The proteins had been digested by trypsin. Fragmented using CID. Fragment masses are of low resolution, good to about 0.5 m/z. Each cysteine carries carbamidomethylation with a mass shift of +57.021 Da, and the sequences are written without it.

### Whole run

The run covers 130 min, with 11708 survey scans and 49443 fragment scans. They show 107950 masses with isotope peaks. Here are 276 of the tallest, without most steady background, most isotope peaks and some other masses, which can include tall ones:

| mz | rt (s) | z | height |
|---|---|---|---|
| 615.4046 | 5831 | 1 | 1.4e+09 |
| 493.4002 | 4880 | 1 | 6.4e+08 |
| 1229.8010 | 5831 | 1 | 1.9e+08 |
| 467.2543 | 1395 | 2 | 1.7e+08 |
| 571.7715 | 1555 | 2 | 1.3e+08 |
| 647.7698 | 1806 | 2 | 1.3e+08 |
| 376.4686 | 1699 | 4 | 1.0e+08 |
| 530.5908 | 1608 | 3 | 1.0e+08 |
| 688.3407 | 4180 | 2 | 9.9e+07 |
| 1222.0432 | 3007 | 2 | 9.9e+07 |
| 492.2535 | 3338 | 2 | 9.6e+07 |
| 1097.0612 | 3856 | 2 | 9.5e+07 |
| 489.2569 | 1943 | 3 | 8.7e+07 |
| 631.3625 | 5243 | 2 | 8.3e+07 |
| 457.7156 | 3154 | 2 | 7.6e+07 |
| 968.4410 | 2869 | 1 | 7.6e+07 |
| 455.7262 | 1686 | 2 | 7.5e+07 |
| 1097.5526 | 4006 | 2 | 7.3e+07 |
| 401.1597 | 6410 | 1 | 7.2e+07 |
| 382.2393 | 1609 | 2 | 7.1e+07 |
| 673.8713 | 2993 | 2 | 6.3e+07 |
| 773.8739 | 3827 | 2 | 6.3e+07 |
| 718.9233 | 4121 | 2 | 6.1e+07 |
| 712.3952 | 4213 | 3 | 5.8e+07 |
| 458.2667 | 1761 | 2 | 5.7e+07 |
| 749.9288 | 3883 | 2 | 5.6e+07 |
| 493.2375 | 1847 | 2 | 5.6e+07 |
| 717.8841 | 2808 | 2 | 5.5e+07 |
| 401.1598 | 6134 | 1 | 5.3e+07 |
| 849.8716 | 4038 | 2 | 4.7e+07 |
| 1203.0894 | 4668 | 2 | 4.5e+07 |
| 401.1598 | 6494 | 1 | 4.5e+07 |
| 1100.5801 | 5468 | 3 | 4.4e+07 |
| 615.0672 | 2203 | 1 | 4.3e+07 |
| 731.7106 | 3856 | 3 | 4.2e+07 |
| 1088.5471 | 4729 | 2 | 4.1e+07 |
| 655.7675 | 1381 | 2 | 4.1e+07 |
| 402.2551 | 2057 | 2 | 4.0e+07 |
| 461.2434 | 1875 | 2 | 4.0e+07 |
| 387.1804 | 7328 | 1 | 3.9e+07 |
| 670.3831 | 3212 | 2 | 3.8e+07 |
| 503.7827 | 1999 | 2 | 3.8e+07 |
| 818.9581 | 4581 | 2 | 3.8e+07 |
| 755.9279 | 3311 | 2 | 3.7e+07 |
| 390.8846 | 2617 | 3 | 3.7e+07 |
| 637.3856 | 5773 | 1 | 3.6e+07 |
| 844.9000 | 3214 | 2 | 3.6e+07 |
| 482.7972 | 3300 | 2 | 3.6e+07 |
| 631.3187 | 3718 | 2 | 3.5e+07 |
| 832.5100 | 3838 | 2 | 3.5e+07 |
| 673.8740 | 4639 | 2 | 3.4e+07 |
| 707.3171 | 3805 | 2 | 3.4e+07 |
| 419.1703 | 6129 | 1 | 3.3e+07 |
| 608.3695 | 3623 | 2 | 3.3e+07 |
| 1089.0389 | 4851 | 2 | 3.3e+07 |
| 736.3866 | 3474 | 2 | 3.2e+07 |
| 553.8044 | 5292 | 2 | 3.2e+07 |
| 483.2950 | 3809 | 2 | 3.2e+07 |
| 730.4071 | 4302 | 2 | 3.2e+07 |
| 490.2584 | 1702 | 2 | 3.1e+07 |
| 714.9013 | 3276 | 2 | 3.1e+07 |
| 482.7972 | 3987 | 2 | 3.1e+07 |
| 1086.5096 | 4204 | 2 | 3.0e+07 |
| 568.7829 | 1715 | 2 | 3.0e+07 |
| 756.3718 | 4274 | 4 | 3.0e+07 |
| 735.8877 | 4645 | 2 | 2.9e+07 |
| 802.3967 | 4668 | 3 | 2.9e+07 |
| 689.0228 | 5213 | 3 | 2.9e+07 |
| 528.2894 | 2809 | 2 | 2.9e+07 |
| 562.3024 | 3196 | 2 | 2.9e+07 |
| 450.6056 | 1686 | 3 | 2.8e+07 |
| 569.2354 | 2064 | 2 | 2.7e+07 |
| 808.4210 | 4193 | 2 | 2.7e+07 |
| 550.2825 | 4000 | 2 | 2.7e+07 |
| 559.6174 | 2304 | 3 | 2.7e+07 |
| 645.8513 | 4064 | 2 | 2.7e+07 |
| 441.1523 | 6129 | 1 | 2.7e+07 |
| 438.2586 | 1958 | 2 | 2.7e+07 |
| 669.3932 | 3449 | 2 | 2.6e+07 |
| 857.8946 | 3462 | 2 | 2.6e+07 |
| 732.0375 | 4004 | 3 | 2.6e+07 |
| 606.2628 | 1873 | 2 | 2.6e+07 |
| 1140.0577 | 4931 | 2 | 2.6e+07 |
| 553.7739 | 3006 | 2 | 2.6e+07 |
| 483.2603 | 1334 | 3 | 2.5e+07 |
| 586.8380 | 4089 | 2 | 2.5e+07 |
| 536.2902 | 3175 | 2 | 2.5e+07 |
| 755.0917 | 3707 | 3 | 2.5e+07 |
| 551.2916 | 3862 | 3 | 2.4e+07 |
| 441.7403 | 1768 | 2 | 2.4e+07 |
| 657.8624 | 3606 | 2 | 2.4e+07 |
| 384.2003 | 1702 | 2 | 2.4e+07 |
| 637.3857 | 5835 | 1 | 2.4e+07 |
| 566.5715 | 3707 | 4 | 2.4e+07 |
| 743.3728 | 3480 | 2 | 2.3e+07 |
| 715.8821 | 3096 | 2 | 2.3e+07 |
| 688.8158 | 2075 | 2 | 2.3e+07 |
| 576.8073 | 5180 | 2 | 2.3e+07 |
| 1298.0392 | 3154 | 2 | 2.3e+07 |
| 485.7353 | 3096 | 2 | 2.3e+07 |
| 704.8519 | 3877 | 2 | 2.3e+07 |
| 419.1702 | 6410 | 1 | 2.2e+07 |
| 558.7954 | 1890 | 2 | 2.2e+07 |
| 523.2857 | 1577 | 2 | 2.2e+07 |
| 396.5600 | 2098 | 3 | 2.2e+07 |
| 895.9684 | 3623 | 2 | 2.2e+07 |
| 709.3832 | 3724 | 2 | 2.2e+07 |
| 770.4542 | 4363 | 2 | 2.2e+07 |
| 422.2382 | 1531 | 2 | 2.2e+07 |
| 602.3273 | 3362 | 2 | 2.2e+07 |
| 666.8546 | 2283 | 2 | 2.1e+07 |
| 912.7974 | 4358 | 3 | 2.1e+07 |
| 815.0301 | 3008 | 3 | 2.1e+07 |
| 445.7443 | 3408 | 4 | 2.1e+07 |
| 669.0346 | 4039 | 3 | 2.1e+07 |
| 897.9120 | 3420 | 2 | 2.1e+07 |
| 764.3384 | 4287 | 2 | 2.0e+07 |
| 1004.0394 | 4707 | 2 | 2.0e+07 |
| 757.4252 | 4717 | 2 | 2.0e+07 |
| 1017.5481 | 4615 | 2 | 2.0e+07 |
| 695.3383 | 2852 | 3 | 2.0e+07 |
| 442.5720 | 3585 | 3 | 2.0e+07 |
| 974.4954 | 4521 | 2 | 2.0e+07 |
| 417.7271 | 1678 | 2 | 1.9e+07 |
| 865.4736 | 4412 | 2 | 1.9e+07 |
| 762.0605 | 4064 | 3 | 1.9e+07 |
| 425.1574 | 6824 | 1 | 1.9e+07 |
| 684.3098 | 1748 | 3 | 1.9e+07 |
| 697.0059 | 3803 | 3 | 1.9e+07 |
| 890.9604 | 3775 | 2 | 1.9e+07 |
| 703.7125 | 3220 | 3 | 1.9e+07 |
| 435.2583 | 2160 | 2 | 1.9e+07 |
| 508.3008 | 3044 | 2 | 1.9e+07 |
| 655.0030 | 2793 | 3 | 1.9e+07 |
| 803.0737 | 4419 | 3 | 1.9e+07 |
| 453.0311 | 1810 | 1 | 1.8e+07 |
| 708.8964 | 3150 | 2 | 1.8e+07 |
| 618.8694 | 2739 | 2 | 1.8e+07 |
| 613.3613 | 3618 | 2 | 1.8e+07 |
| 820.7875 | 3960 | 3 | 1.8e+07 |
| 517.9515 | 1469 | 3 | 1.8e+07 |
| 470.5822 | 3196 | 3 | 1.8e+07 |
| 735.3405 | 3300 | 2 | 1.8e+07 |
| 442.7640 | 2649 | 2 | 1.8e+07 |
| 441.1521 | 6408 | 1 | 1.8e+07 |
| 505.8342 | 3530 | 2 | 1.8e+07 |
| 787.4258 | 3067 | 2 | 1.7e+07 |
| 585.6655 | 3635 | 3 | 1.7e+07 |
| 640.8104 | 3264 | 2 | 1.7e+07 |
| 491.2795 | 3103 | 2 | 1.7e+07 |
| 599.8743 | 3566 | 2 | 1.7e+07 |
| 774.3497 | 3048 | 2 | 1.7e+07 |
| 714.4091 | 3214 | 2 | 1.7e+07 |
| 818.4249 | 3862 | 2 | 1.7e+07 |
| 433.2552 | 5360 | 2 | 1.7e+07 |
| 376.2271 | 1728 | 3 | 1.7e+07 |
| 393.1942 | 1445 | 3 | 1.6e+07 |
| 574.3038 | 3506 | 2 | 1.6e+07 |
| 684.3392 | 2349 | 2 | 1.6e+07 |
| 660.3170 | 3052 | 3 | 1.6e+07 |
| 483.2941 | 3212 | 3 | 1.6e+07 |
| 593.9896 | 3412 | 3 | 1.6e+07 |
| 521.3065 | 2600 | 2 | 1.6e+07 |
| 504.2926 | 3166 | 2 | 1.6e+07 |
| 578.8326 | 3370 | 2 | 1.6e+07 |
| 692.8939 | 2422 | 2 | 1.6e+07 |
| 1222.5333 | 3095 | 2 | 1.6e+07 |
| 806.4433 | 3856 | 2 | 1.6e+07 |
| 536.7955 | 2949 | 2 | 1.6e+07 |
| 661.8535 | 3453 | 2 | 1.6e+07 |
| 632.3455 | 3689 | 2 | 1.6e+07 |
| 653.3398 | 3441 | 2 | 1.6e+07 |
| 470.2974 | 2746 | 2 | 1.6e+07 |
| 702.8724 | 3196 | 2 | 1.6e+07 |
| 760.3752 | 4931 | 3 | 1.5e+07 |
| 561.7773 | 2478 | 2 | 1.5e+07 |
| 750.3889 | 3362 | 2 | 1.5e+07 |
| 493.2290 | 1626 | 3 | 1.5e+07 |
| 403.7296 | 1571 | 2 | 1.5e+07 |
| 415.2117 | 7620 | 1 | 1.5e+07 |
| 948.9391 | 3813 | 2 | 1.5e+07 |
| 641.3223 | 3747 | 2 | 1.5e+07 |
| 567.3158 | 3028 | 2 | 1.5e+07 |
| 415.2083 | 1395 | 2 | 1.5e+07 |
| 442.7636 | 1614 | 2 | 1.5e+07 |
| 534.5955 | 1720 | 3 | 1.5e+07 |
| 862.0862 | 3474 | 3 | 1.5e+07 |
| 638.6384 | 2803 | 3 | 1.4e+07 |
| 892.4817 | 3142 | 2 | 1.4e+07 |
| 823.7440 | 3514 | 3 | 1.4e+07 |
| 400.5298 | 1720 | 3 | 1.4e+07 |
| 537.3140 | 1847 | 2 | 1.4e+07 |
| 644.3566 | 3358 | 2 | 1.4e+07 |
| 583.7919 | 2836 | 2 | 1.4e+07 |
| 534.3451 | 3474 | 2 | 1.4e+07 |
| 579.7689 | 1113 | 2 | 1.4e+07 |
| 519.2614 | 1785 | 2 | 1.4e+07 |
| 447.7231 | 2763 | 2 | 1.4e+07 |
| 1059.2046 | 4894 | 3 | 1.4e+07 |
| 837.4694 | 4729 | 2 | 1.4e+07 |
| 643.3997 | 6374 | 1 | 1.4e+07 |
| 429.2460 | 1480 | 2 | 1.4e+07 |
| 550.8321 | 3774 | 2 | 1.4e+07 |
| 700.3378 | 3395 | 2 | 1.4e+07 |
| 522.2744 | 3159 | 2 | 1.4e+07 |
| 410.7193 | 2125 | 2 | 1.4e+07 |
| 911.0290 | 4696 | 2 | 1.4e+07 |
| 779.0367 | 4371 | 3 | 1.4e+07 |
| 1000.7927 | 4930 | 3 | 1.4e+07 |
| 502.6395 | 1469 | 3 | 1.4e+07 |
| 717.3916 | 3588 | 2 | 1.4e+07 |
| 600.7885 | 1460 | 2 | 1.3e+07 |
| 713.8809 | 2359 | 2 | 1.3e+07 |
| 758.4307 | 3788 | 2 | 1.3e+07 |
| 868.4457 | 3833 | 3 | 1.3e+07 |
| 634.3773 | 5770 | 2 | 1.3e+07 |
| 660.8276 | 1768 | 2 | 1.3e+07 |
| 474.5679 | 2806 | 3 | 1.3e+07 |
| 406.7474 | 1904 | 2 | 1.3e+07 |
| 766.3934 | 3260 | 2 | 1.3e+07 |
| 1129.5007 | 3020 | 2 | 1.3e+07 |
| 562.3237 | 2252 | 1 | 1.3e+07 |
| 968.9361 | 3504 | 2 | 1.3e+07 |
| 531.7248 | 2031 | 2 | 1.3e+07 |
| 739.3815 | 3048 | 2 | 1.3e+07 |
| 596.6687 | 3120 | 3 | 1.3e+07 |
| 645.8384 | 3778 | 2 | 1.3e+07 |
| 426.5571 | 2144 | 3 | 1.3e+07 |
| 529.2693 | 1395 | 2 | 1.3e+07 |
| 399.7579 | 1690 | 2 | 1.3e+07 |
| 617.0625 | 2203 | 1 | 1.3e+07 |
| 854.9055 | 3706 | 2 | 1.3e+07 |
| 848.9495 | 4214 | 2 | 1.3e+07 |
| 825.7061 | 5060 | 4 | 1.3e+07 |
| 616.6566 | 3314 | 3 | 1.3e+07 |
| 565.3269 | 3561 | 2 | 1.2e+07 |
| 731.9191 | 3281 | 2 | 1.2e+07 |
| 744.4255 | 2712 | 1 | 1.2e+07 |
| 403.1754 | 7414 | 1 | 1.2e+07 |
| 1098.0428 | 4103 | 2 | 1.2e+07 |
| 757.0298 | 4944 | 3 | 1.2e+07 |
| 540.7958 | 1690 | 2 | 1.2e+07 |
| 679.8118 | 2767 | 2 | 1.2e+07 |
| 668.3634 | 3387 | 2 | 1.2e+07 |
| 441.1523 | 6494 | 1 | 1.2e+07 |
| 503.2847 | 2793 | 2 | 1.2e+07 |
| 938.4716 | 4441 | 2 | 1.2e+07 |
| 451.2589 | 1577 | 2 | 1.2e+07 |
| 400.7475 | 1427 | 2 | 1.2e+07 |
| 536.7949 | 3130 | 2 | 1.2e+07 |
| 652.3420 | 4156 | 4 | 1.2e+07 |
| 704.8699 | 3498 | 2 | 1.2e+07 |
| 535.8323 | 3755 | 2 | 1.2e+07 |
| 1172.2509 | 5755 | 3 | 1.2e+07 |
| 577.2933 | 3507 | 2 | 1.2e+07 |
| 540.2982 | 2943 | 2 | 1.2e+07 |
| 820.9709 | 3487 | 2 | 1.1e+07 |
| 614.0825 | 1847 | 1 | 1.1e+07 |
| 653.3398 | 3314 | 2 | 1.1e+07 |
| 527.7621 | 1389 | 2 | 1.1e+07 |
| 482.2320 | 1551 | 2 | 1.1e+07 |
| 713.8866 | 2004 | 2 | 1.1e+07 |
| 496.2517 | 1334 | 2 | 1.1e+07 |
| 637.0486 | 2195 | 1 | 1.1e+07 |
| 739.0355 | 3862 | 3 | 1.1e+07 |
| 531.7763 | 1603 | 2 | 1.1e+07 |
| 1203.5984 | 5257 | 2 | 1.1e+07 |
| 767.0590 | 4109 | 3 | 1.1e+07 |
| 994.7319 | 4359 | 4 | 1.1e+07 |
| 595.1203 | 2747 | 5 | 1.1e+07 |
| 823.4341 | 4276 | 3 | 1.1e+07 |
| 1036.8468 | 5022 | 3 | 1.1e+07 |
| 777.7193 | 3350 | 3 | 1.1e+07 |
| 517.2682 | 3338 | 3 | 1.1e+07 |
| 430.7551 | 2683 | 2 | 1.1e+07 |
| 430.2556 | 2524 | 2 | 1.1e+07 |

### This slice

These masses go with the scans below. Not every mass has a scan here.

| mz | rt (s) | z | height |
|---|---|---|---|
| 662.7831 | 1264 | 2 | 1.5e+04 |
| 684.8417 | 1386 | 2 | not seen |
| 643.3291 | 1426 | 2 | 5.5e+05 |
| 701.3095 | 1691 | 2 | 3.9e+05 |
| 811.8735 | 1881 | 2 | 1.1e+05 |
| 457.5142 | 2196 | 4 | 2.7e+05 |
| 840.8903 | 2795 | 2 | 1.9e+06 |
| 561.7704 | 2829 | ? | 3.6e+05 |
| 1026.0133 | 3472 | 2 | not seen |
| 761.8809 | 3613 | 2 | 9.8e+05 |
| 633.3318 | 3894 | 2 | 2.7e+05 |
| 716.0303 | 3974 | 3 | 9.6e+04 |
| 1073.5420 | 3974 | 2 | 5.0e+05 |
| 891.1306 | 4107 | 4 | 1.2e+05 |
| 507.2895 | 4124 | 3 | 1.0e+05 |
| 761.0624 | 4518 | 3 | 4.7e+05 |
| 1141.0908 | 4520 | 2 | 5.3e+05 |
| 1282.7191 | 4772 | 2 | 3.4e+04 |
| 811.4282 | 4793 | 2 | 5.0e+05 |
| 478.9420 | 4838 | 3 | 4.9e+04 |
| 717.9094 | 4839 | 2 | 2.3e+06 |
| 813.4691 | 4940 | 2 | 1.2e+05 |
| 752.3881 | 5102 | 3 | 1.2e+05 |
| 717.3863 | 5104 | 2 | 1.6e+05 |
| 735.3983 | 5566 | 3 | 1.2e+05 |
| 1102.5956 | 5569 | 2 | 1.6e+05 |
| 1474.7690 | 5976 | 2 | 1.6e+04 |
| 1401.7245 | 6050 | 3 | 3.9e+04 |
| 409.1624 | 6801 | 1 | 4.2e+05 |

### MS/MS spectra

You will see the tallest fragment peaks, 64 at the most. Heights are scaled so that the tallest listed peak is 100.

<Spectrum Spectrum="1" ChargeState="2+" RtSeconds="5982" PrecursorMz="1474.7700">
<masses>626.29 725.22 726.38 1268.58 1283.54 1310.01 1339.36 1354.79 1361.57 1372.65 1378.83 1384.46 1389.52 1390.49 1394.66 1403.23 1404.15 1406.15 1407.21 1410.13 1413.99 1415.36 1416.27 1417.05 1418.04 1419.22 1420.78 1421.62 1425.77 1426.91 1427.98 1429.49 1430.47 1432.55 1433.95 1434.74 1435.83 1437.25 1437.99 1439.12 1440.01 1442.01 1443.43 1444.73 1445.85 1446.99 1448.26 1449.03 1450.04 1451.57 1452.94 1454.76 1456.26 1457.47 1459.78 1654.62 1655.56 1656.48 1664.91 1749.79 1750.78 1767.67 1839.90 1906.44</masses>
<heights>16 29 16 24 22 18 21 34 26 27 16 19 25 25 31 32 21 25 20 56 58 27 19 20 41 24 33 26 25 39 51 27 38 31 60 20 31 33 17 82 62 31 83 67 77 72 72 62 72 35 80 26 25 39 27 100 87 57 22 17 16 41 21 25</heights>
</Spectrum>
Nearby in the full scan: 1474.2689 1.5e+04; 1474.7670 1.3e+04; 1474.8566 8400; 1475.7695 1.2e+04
Ranking:
1. VPSWVGVPTSVALPFGAFEEVLSYGPNK with an M+1 precursor (30%)
2. VPSWVGVPTSVALPFGAFEEVLSYGPN[+0.9840]K (10%)
3. RAVAEVLPHDGARAAAASPSSSPAGRPPPR (5%)
Peak labels (top candidate): 626.29 is b6, 725.22 is b7, 726.38 is b7 iso1, 1372.65 is b14-H2O, 1654.62 is y15, 1655.56 is y15 iso1, 1749.79 is y16-H2O, 1750.78 is y16-H2O iso1, 1767.67 is y16

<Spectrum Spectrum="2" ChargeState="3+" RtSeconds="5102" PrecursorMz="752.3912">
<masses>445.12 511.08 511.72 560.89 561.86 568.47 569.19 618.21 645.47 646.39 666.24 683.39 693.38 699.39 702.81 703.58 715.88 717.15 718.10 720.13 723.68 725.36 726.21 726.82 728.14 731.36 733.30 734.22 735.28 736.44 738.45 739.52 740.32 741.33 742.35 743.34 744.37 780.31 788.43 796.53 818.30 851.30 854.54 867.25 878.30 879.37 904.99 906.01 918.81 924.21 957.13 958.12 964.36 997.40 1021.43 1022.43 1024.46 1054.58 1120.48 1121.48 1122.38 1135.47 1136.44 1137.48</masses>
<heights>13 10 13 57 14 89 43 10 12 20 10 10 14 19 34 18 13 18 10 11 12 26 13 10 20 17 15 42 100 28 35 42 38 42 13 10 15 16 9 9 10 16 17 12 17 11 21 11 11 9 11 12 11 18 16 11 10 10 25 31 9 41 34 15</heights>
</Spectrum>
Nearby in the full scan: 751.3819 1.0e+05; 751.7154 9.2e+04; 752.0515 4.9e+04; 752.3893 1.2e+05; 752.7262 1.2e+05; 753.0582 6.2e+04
Ranking:
1. VYCPLFAIGVPGYFN[+0.9840]GGVPVK (80%)
Peak labels: 560.89 is b10 2+, 568.47 is y11 2+, 646.39 is y13 2+, 702.81 is y14 2+, 738.45 is y15 2+, 780.31 is b6, 818.30 is y8, 851.30 is b7, 957.13 is b18 2+, 1021.43 is b9, 1022.43 is b9 iso1, 1120.48 is b10, 1135.47 is y11, 1136.44 is y11 iso1

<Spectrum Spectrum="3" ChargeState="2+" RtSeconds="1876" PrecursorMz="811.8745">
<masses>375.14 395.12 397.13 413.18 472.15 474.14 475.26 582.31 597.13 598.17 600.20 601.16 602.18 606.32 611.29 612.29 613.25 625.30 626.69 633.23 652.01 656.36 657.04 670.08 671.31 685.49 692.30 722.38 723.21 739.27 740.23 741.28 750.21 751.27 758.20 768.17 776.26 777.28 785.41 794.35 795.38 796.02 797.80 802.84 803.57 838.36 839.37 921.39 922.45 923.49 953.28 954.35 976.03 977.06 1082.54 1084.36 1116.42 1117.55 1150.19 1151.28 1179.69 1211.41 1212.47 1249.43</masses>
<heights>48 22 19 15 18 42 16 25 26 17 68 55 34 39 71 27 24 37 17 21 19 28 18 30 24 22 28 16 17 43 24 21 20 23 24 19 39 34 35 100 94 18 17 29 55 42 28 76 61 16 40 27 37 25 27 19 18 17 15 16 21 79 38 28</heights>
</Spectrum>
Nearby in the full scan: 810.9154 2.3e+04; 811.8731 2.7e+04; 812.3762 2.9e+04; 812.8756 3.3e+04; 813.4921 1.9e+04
Ranking:
1. [-17.0265]-QEATQEDVQHVAER (99%)
Peak labels: 375.14 is y3, 395.12 is b4-H2O, 413.18 is b4, 474.14 is y4, 475.26 is y4 iso1, 611.29 is y5, 612.29 is y5 iso1, 656.36 is y11 2+, 670.08 is b6, 739.27 is y6, 740.23 is y6 iso1, 768.17 is b7-NH3, 802.84 is prec-H2O 2+, 838.36 is y7, 839.37 is y7 iso1, 953.28 is y8, 954.35 is y8 iso1, 1082.54 is y9

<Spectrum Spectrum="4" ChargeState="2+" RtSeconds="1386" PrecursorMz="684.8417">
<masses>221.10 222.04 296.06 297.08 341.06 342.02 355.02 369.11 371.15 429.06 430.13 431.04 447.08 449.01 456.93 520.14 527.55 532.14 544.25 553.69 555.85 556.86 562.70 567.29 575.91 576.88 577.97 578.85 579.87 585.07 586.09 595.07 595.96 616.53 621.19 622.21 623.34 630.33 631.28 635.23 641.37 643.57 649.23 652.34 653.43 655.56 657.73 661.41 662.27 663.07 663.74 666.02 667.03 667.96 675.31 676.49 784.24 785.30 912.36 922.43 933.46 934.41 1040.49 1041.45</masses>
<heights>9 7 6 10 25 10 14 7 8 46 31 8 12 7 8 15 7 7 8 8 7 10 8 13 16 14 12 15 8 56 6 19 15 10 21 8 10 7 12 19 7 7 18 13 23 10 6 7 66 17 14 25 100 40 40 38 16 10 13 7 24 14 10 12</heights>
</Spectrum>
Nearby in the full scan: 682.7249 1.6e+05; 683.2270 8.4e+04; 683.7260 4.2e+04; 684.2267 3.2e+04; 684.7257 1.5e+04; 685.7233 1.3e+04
Ranking:
1. SLQQQYTGSSAAK (90%)
Peak labels: 429.06 is a4, 456.93 is b4 or y9 2+, 520.14 is y6, 567.29 is b5-H2O, 585.07 is b5, 586.09 is b5 iso1, 621.19 is y7, 622.21 is y7 iso1, 641.37 is y12 2+, 784.24 is y8, 785.30 is y8 iso1, 912.36 is y9, 1040.49 is y10

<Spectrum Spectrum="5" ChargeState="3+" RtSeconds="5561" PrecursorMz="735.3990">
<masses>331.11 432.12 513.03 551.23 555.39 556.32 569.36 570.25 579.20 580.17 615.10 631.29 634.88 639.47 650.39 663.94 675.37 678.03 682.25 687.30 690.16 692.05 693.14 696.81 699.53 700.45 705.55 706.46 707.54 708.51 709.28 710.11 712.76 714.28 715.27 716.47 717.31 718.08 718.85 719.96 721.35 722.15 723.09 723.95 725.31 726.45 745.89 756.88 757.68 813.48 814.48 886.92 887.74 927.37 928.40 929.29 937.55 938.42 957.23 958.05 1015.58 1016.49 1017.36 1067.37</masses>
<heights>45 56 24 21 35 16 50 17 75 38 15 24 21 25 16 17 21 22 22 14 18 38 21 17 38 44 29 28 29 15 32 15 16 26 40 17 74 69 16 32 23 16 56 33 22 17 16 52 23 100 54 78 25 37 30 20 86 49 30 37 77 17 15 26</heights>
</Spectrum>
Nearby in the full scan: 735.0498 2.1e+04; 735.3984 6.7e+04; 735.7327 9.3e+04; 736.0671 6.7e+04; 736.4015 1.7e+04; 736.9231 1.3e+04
Ranking:
1. IPAIGVVYNPIMDELFTGVR (90%)
Peak labels: 331.11 is y3, 432.12 is y4, 513.03 is b10 2+, 551.23 is b6, 569.36 is b11 2+, 579.20 is y5, 580.17 is y5 iso1, 634.88 is b12 2+, 639.47 is y11 2+, 650.39 is b7, 756.88 is b14 2+, 813.48 is b15 2+, 886.92 is b16 2+, 927.37 is b9, 937.55 is b17 2+, 1015.58 is b19 2+, 1067.37 is y9

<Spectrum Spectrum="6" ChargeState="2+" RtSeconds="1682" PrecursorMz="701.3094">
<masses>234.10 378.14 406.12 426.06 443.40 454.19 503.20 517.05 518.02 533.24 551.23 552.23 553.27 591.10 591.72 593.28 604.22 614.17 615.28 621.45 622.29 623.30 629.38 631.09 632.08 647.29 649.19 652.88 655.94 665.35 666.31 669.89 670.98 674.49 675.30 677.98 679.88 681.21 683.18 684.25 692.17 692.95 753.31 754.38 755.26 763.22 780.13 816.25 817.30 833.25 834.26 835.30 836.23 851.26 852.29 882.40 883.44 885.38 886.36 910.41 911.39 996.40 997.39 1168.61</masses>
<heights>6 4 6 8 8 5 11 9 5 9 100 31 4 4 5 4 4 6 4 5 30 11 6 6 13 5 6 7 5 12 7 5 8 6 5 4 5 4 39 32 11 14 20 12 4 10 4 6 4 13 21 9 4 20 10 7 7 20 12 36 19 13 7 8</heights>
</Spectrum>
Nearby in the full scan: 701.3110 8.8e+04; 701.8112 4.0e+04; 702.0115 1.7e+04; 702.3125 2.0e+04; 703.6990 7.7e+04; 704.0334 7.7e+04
Ranking:
1. YGGGANEMAPGYSK (99%)
Peak labels: 234.10 is y2, 378.14 is a5, 406.12 is b5, 454.19 is y4, 503.20 is b6-NH3, 533.24 is y5-H2O, 551.23 is y5, 552.23 is y5 iso1, 604.22 is y6-H2O, 622.29 is y6, 623.30 is y6 iso1, 649.19 is b7, 692.17 is prec-H2O 2+, 753.31 is y7, 754.38 is y7 iso1, 763.22 is b8-NH3, 780.13 is b8, 833.25 is b9-H2O, 834.26 is b9-NH3, 835.30 is b9-NH3 iso1, 851.26 is b9, 852.29 is b9 iso1, 882.40 is y8, 996.40 is y9, 997.39 is y9 iso1

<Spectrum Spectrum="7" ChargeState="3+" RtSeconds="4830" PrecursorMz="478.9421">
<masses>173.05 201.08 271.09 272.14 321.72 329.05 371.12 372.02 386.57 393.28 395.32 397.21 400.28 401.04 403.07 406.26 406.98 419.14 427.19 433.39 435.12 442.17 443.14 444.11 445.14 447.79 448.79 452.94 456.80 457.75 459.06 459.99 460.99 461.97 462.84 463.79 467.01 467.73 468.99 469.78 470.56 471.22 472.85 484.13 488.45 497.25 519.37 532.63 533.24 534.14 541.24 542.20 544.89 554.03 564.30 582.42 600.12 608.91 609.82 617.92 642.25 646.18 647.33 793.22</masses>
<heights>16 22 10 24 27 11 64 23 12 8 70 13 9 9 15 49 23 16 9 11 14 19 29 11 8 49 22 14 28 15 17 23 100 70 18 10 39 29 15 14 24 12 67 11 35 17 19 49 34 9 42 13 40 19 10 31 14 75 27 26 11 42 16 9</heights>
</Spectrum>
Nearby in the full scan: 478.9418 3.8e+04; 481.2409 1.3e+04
Ranking:
1. SIQLGFFTGLVPR (99%)
Peak labels: 173.05 is a2, 201.08 is b2, 272.14 is y2, 321.72 is y6 2+, 329.05 is b3, 371.12 is y3, 372.02 is y3 iso1, 395.32 is y7 2+, 397.21 is b7 2+, 442.17 is b4, 447.79 is b8 2+, 468.99 is y8 2+, 472.85 is prec-H2O 3+, 484.13 is y4, 497.25 is y9 2+, 532.63 is b10 2+, 541.24 is y5, 542.20 is y5 iso1, 554.03 is y10 2+, 582.42 is b11 2+, 617.92 is y11 2+, 642.25 is y6, 646.18 is b6, 647.33 is b6 iso1, 793.22 is b7

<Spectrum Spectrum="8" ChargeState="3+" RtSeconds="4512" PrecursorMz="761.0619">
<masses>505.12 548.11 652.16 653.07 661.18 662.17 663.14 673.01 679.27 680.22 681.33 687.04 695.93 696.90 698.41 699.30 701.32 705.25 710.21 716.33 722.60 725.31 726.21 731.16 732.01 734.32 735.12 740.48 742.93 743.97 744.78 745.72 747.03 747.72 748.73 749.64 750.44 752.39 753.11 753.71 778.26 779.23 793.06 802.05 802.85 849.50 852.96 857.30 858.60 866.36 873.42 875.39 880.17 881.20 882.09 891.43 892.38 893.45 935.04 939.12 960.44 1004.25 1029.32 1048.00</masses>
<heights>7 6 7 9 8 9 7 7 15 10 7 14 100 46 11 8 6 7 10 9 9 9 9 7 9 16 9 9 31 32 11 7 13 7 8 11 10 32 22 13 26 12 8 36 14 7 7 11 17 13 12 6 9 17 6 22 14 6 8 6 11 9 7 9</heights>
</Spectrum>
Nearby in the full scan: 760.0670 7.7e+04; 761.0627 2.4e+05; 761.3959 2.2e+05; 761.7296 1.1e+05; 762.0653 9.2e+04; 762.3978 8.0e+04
Ranking:
1. SSYDLIVLPGGLGGAQTFAASEK (90%)
Peak labels: 548.11 is b5-H2O, 652.16 is y6, 661.18 is b6-H2O, 679.27 is b6, 695.93 is y15 2+, 752.39 is y16 2+, 753.11 is y7, 778.26 is b7, 779.23 is b7 iso1, 802.05 is y17 2+, 858.60 is y18 2+, 873.42 is b8-H2O, 881.20 is y8, 882.09 is y8 iso1, 891.43 is b8, 892.38 is b8 iso1, 960.44 is a9 or b20 2+

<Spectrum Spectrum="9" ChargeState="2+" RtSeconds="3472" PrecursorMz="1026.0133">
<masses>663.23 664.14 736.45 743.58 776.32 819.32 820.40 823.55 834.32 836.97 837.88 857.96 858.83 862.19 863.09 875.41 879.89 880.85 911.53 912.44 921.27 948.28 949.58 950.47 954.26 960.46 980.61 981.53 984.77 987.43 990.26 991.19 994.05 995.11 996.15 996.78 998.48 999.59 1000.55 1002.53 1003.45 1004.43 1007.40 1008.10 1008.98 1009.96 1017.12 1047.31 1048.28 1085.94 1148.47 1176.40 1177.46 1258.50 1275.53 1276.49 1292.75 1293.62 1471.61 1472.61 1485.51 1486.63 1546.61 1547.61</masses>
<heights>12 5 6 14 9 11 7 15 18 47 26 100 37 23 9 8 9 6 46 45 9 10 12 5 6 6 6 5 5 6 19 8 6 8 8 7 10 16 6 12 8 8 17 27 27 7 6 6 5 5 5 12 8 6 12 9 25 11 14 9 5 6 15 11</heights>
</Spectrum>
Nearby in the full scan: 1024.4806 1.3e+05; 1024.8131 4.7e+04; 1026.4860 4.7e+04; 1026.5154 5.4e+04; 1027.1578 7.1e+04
Ranking:
1. YEIVN[+0.9840]GVVEVEGVTNETAK (95%)
Peak labels: 663.23 is y6, 664.14 is y6 iso1, 776.32 is b7, 819.32 is y8, 823.55 is y16 2+, 875.41 is b8, 879.89 is y17 2+, 948.28 is y9, 987.43 is b9-NH3, 1017.12 is prec-H2O 2+, 1047.31 is y10, 1176.40 is y11, 1177.46 is y11 iso1, 1258.50 is y12-NH3, 1275.53 is y12, 1276.49 is y12 iso1, 1471.61 is b14-H2O, 1546.61 is y15, 1547.61 is y15 iso1

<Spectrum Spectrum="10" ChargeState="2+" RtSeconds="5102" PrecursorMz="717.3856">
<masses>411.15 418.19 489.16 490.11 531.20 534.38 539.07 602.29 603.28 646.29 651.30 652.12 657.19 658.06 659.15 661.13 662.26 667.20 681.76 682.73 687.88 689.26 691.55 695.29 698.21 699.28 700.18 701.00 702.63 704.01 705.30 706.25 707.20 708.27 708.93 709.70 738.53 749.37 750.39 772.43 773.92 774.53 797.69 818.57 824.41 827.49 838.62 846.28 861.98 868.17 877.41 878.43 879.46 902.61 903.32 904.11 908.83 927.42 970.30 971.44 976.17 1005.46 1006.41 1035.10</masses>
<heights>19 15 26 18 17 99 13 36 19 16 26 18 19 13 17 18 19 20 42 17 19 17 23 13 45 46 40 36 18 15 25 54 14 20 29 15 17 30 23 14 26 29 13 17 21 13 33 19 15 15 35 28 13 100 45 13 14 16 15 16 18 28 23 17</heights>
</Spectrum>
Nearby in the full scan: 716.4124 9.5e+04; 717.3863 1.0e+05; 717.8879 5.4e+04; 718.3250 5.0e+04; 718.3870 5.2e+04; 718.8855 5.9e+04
Ranking:
1. ESIVQQFINDLK (90%)
Peak labels: 411.15 is b4-H2O, 489.16 is y4, 602.29 is y5, 603.28 is y5 iso1, 708.27 is prec-H2O 2+, 749.37 is y6, 877.41 is y7, 927.42 is b8-H2O, 1005.46 is y8, 1006.41 is y8 iso1

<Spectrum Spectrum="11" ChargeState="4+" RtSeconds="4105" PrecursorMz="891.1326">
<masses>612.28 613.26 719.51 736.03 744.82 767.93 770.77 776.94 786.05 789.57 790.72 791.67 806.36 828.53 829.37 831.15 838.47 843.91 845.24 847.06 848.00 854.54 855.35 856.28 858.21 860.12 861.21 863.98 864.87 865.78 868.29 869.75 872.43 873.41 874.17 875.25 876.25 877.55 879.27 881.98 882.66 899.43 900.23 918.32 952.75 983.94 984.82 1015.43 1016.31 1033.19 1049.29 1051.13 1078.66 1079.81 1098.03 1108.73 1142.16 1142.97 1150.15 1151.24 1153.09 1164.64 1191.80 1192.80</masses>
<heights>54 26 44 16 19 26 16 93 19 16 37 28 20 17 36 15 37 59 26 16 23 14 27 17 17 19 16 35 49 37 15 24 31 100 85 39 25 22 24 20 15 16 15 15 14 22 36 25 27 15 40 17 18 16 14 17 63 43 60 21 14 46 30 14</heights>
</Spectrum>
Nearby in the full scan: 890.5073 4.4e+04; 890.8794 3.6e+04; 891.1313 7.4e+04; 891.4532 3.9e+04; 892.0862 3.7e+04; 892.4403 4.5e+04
Ranking:
1. QAQETCAENPESGECAAAWDEVEEVSAAASHAR with an M+1 precursor (85%)
Peak labels: 612.28 is y6, 613.26 is y6 iso1, 843.91 is y24 3+, 864.87 is y16 2+, 881.98 is b16 2+ or y25 3+, 918.32 is b8, 1015.43 is y19 2+ or b9-NH3, 1108.73 is y21 2+

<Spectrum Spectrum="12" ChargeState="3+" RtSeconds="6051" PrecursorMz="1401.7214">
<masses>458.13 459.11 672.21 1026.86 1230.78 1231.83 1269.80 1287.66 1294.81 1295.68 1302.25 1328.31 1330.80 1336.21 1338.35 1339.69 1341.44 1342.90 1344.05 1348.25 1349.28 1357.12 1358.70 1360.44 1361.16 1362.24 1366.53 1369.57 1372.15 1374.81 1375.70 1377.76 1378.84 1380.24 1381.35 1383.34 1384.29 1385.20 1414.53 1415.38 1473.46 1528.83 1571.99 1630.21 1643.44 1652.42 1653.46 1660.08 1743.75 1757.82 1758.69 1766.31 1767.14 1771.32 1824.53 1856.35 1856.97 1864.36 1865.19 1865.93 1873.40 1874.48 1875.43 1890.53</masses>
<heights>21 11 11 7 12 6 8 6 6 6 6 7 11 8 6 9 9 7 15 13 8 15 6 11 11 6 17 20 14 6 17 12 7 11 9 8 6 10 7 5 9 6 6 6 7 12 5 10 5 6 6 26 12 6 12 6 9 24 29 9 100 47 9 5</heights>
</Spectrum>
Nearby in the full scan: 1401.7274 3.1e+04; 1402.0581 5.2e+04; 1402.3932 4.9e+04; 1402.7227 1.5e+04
Ranking:
1. AQEAVVNSRPFSETLVEVLYNIN[+0.9840]EQLQTEDIDVPLTK (45%)
2. AQEAVVNSRPFSETLVEVLYNINEQ[+0.9840]LQTEDIDVPLTK (30%)
3. AQEAVVNSRPFSETLVEVLYNINEQLQ[+0.9840]TEDIDVPLTK (5%)
Peak labels (top candidate): 458.13 is y4, 672.21 is y6, 1230.78 is b22 2+, 1287.66 is y22 2+, 1473.46 is b26 2+, 1643.44 is b29-H2O 2+, 1652.42 is b29 2+, 1743.75 is y15, 1766.31 is b31 2+, 1856.97 is y16, 1864.36 is b33-H2O 2+, 1873.40 is b33 2+

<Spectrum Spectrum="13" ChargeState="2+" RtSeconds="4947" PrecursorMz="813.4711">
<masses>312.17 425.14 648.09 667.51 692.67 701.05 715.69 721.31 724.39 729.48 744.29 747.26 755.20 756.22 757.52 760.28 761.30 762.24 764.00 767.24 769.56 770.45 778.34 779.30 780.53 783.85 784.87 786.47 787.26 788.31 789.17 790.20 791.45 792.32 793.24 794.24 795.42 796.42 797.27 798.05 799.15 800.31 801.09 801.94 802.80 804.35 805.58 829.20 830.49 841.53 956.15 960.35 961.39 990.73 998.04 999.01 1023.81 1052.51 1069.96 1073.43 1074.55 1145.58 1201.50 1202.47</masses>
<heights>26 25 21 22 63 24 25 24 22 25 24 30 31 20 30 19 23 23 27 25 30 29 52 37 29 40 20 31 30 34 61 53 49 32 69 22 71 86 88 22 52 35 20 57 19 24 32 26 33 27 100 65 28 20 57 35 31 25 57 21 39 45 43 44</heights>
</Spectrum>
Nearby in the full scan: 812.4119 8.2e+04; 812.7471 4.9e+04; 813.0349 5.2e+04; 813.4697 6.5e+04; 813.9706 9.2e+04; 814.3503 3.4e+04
Ranking:
1. TPLIQLMNDALVVAK (90%)
Peak labels: 312.17 is b3, 425.14 is b4, 797.27 is b7, 804.35 is prec-H2O 2+, 829.20 is y8, 960.35 is y9, 961.39 is y9 iso1, 1073.43 is y10, 1201.50 is y11

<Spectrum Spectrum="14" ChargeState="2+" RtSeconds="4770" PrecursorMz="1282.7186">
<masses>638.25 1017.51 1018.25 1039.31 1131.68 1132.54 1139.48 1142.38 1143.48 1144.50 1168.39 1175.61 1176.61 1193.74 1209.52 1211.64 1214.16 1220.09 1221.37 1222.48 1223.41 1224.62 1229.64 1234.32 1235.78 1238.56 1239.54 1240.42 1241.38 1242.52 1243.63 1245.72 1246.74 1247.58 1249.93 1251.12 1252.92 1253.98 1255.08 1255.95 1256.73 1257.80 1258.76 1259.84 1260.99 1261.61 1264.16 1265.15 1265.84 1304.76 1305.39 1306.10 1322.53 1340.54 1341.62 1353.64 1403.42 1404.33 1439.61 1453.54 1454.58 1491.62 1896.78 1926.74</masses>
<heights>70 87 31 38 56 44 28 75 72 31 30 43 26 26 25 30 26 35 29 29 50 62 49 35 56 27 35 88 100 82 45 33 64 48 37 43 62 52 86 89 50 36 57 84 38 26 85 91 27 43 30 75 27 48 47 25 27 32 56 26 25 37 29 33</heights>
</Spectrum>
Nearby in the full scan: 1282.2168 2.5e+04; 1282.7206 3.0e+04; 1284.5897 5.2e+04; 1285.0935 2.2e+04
Ranking:
1. TLSPLGVSQQVIVVNDQFPGPLVR with an M+1 precursor (30%)
2. TLSPLGVSQQVIVVN[+0.9840]DQFPGPLVR (30%)
3. TLSPLGVSQQVIVVNDQ[+0.9840]FPGPLVR (10%)
Peak labels (top candidate): 638.25 is y6, 1131.68 is y21 2+, 1142.38 is y10, 1222.48 is y23-H2O 2+, 1223.41 is b12, 1241.38 is y11, 1242.52 is y11 iso1, 1322.53 is b13, 1340.54 is y12, 1341.62 is y12 iso1, 1453.54 is y13, 1454.58 is y13 iso1

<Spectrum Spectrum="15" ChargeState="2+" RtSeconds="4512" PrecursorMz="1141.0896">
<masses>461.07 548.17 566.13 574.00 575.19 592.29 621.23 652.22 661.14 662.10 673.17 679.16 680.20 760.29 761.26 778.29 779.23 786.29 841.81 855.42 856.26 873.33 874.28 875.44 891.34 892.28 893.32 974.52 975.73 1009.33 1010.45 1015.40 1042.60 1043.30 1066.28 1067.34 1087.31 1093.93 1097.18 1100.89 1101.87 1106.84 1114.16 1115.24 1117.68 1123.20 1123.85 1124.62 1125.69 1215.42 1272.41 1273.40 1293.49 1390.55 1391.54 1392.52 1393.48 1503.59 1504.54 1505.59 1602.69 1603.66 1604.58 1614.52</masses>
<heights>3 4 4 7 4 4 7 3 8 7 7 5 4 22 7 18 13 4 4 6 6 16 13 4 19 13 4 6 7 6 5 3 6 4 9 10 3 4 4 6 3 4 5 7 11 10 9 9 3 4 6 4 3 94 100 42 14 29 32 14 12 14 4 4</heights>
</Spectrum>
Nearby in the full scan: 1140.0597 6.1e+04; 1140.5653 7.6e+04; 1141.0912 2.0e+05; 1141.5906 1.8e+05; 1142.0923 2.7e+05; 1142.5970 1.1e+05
Same neutral mass as scan 8, at another charge and at about the same time. Recurring here: that scan's b6, b7, b8 and y6.
Ranking:
1. SSYDLIVLPGGLGGAQTFAASEK (90%)
Peak labels: 548.17 is b5-H2O, 566.13 is b5, 652.22 is y6, 661.14 is b6-H2O, 679.16 is b6, 760.29 is b7-H2O, 778.29 is b7, 873.33 is b8-H2O, 891.34 is b8, 892.28 is b8 iso1, 1009.33 is y10, 1010.45 is y10 iso1, 1066.28 is y11, 1215.42 is b12, 1272.41 is b13, 1273.40 is b13 iso1, 1293.49 is y14, 1390.55 is y15, 1391.54 is y15 iso1, 1503.59 is y16, 1504.54 is y16 iso1, 1602.69 is y17, 1603.66 is y17 iso1

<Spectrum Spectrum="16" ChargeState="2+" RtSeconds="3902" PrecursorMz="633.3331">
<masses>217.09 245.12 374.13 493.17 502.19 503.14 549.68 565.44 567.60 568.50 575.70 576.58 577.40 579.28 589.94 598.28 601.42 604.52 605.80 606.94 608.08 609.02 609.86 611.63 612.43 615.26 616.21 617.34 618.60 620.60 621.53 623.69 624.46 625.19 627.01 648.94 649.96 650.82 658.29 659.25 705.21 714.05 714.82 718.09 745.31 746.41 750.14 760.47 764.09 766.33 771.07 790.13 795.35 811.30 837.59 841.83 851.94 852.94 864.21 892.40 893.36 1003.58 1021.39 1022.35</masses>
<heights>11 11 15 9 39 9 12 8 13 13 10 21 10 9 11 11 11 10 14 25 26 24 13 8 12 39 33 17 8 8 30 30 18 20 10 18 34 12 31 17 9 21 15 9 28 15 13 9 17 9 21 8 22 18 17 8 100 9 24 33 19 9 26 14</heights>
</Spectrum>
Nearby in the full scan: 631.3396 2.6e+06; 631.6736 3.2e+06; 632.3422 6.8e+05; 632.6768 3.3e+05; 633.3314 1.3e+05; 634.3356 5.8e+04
Ranking:
1. MLEFSGVDVLR (99%)
Peak labels: 217.09 is a2, 245.12 is b2, 374.13 is b3, 493.17 is a4, 502.19 is y4, 601.42 is y5, 658.29 is y6, 659.25 is y6 iso1, 745.31 is y7, 746.41 is y7 iso1, 892.40 is y8, 893.36 is y8 iso1, 1021.39 is y9, 1022.35 is y9 iso1

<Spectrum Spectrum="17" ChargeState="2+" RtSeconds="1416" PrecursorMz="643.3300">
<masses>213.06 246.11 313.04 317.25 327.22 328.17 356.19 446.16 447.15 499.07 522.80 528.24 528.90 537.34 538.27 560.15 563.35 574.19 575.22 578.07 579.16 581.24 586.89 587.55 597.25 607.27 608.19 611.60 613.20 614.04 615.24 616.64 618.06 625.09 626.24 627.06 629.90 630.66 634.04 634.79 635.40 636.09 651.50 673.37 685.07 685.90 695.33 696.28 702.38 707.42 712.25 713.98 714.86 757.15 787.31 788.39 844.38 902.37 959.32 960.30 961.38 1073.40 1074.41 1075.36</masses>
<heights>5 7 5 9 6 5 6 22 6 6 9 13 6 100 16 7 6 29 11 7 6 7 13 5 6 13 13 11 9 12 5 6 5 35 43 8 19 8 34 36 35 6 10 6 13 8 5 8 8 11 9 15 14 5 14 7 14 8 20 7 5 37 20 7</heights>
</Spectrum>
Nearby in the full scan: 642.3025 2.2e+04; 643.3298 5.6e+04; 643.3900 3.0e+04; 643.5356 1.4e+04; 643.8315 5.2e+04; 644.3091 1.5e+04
Ranking:
1. IVNGDNVQEAAR (99%)
Peak labels: 213.06 is b2, 246.11 is y2, 317.25 is y3, 327.22 is b3, 356.19 is a4, 446.16 is y4, 447.15 is y4 iso1, 499.07 is b5, 528.24 is y10-H2O 2+, 537.34 is y10 2+, 574.19 is y5, 575.22 is y5 iso1, 586.89 is y11 2+, 613.20 is b6, 634.04 is prec-H2O 2+, 673.37 is y6, 695.33 is b7-NH3, 712.25 is b7, 787.31 is y7, 788.39 is y7 iso1, 902.37 is y8, 959.32 is y9, 960.30 is y9 iso1, 1073.40 is y10, 1074.41 is y10 iso1

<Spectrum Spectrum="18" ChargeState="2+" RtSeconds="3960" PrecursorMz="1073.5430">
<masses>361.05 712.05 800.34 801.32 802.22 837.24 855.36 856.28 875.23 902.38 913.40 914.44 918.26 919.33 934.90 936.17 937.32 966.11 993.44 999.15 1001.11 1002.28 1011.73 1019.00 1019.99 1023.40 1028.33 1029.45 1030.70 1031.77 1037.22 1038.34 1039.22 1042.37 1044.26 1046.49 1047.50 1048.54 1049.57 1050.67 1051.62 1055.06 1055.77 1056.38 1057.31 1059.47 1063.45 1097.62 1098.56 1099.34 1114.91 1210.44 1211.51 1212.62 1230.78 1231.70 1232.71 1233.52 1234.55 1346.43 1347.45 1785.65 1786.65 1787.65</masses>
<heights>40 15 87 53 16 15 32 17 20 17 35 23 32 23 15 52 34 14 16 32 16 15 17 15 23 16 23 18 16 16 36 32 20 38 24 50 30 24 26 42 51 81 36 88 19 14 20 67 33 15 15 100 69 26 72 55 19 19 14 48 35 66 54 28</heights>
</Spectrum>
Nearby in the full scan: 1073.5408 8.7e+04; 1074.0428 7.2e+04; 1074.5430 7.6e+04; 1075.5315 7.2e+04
Ranking:
1. YLQETSDVPAELPTKLPNM (90%)
Peak labels: 361.05 is y3, 800.34 is y7, 801.32 is y7 iso1, 837.24 is b7, 913.40 is y8, 914.44 is y8 iso1, 918.26 is b8-H2O, 936.17 is b8, 937.32 is b8 iso1, 1042.37 is y9, 1210.44 is y11, 1211.51 is y11 iso1, 1346.43 is b12, 1347.45 is b12 iso1, 1785.65 is b16, 1786.65 is b16 iso1

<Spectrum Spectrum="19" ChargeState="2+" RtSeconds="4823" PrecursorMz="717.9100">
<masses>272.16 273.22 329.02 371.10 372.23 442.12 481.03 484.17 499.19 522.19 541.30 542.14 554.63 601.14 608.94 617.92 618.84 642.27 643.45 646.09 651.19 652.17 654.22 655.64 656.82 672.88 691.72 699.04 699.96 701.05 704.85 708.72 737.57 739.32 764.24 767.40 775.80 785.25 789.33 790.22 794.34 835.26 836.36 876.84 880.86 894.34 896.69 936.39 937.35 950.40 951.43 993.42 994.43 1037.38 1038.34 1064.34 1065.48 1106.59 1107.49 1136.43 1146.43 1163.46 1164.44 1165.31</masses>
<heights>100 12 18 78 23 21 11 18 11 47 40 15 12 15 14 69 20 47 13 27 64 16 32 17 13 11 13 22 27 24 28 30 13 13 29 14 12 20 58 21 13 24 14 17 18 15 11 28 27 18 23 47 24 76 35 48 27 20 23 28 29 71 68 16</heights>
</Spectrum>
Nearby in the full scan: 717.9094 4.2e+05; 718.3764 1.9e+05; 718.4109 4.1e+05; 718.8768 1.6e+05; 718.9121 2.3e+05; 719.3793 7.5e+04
Same neutral mass as scan 7, in a different charge state and at about the same time. Shared peaks include that scan's b4, b6, y2, y3, y4, y5, y6 and y11 2+.
Ranking:
1. SIQLGFFTGLVPR (99%)
Peak labels: 272.16 is y2, 329.02 is b3, 371.10 is y3, 372.23 is y3 iso1, 442.12 is b4, 484.17 is y4, 499.19 is b5, 541.30 is y5, 542.14 is y5 iso1, 617.92 is y11 2+, 642.27 is y6, 643.45 is y6 iso1, 646.09 is b6, 708.72 is prec-H2O 2+, 789.33 is y7, 790.22 is y7 iso1, 894.34 is b8, 936.39 is y8, 951.43 is b9, 993.42 is y9, 994.43 is y9 iso1, 1064.34 is b10, 1065.48 is b10 iso1, 1106.59 is y10, 1146.43 is b11-NH3, 1163.46 is b11

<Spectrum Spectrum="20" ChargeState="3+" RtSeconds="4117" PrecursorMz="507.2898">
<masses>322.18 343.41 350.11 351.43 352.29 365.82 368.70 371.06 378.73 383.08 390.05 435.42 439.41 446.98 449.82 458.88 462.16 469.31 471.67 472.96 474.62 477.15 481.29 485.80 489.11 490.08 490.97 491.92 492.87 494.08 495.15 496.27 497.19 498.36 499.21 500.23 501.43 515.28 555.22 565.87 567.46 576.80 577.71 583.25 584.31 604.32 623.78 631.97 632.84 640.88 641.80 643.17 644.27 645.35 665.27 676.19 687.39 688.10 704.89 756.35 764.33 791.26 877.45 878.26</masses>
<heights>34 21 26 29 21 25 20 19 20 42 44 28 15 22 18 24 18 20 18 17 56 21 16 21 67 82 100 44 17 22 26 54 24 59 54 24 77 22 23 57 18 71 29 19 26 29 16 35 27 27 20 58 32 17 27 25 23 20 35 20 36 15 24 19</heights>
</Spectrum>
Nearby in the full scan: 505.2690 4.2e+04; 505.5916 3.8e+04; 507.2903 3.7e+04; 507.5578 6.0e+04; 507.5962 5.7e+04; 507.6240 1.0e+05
Ranking:
1. [-17.0265]-QKQPWLIFLAHR (99%)
Peak labels: 350.11 is b3-H2O, 378.73 is y6 2+, 383.08 is y3, 435.42 is y7 2+, 439.41 is b7 2+, 496.27 is y4, 497.19 is y4 iso1, 501.43 is prec-H2O 3+, 576.80 is y9 2+, 640.88 is y10 2+, 643.17 is y5, 644.27 is y5 iso1, 704.89 is y11 2+, 756.35 is y6, 764.33 is b6, 877.45 is b7

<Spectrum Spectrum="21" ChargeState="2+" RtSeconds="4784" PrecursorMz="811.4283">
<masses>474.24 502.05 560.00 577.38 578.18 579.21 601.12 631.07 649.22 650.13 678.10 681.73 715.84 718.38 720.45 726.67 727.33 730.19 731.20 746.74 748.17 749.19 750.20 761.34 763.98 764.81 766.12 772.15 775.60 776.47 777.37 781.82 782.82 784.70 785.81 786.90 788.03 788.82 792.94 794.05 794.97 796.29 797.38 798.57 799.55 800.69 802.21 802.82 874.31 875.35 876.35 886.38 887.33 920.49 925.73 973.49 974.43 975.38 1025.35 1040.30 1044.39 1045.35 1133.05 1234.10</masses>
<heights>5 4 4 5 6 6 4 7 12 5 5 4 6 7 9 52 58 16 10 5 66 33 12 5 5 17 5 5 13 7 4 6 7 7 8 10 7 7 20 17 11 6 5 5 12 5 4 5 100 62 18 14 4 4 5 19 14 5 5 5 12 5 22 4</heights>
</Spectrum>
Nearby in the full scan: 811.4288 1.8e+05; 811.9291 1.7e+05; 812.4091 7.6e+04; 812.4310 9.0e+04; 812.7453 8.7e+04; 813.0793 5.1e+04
Ranking:
1. GLYDEAVPVFDVLGK (99%)
Peak labels: 560.00 is b5-H2O, 578.18 is b5, 631.07 is b6-H2O, 649.22 is b6, 650.13 is b6 iso1, 678.10 is y6, 726.67 is y13 2+, 730.19 is b7-H2O, 731.20 is b7-H2O iso1, 748.17 is b7, 749.19 is b7 iso1, 874.31 is y8, 875.35 is y8 iso1, 973.49 is y9, 974.43 is y9 iso1, 1044.39 is y10, 1045.35 is y10 iso1

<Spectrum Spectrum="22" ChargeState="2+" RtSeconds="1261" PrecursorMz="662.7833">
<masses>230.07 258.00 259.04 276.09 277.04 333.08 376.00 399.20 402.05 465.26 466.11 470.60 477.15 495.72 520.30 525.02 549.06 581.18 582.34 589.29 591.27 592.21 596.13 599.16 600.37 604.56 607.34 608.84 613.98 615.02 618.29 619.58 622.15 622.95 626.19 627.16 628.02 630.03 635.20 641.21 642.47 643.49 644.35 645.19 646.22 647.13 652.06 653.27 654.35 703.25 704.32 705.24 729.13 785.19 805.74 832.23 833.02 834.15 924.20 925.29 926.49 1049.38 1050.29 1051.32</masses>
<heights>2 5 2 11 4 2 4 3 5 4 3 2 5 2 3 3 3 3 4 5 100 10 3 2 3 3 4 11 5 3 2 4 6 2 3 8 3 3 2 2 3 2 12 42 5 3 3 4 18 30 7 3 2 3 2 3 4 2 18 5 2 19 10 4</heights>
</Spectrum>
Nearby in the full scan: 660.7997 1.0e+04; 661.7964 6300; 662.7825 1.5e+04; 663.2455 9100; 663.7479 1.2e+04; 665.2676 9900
Ranking:
1. FQGCEPETSNR (99%)
Peak labels: 258.00 is b2-H2O, 276.09 is b2, 333.08 is b3, 477.15 is y4, 622.15 is b5, 622.95 is b5 iso1, 703.25 is y6, 704.32 is y6 iso1, 832.23 is y7, 1049.38 is y9, 1050.29 is y9 iso1

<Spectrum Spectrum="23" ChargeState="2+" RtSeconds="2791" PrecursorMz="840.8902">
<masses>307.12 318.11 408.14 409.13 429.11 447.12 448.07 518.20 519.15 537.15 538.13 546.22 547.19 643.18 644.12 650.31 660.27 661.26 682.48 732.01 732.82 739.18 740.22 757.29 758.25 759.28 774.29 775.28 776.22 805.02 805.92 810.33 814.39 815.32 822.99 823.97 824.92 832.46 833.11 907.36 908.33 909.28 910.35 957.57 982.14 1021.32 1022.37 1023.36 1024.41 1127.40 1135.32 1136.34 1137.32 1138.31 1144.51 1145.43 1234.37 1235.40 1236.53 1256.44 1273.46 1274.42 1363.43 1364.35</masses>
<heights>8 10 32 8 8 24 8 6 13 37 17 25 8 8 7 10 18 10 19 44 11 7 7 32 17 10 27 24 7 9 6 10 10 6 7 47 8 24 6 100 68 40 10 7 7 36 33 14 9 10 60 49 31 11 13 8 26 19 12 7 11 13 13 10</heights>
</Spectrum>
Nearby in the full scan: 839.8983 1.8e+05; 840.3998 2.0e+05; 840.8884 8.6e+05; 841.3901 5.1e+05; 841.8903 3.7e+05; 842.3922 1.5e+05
Ranking:
1. FAVEVNNPCLETCK (99%)
Peak labels: 307.12 is y2, 318.11 is b3, 408.14 is y3, 409.13 is y3 iso1, 429.11 is b4-H2O, 447.12 is b4, 448.07 is b4 iso1, 518.20 is a5, 519.15 is y4-H2O, 537.15 is y4, 538.13 is y4 iso1, 546.22 is b5, 547.19 is b5 iso1, 643.18 is b6-NH3, 650.31 is y5, 660.27 is b6, 661.26 is b6 iso1, 682.48 is y11 2+, 732.01 is y12 2+, 757.29 is b7-NH3, 758.25 is b7-NH3 iso1, 774.29 is b7, 810.33 is y6, 907.36 is y7, 908.33 is y7 iso1, 1021.32 is y8, 1127.40 is b10-NH3, 1135.32 is y9, 1136.34 is y9 iso1, 1144.51 is b10, 1145.43 is b10 iso1, 1234.37 is y10, 1235.40 is y10 iso1, 1256.44 is b11-NH3, 1273.46 is b11, 1363.43 is y11, 1364.35 is y11 iso1

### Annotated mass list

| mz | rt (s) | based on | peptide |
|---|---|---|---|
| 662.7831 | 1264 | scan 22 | FQGCEPETSNR |
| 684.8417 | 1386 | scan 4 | SLQQQYTGSSAAK |
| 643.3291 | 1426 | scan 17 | IVNGDNVQEAAR |
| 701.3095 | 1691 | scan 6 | YGGGANEMAPGYSK |
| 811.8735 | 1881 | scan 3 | [-17.0265]-QEATQEDVQHVAER |
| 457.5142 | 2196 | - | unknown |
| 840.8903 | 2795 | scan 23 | FAVEVNNPCLETCK |
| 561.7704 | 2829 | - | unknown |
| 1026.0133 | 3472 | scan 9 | YEIVN[+0.9840]GVVEVEGVTNETAK |
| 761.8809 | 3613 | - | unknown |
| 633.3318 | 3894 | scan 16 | MLEFSGVDVLR |
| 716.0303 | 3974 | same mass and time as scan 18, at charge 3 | YLQETSDVPAELPTKLPNM |
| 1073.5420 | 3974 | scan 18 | YLQETSDVPAELPTKLPNM |
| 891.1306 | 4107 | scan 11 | QAQETCAENPESGECAAAWDEVEEVSAAASHAR with an M+1 precursor |
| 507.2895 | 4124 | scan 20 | [-17.0265]-QKQPWLIFLAHR |
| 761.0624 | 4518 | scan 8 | SSYDLIVLPGGLGGAQTFAASEK |
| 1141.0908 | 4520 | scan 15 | SSYDLIVLPGGLGGAQTFAASEK |
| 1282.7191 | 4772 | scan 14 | TLSPLGVSQQVIVVNDQFPGPLVR with an M+1 precursor (only a guess) |
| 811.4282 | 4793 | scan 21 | GLYDEAVPVFDVLGK |
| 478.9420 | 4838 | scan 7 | SIQLGFFTGLVPR |
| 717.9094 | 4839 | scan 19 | SIQLGFFTGLVPR |
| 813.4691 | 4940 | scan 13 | TPLIQLMNDALVVAK |
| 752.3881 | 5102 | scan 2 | VYCPLFAIGVPGYFN[+0.9840]GGVPVK (uncertain) |
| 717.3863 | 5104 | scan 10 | ESIVQQFINDLK |
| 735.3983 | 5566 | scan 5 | IPAIGVVYNPIMDELFTGVR |
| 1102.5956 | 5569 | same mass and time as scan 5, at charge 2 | IPAIGVVYNPIMDELFTGVR |
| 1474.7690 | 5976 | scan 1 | VPSWVGVPTSVALPFGAFEEVLSYGPNK with an M+1 precursor (only a guess) |
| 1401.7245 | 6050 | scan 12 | AQEAVVNSRPFSETLVEVLYNIN[+0.9840]EQLQTEDIDVPLTK (only a guess) |
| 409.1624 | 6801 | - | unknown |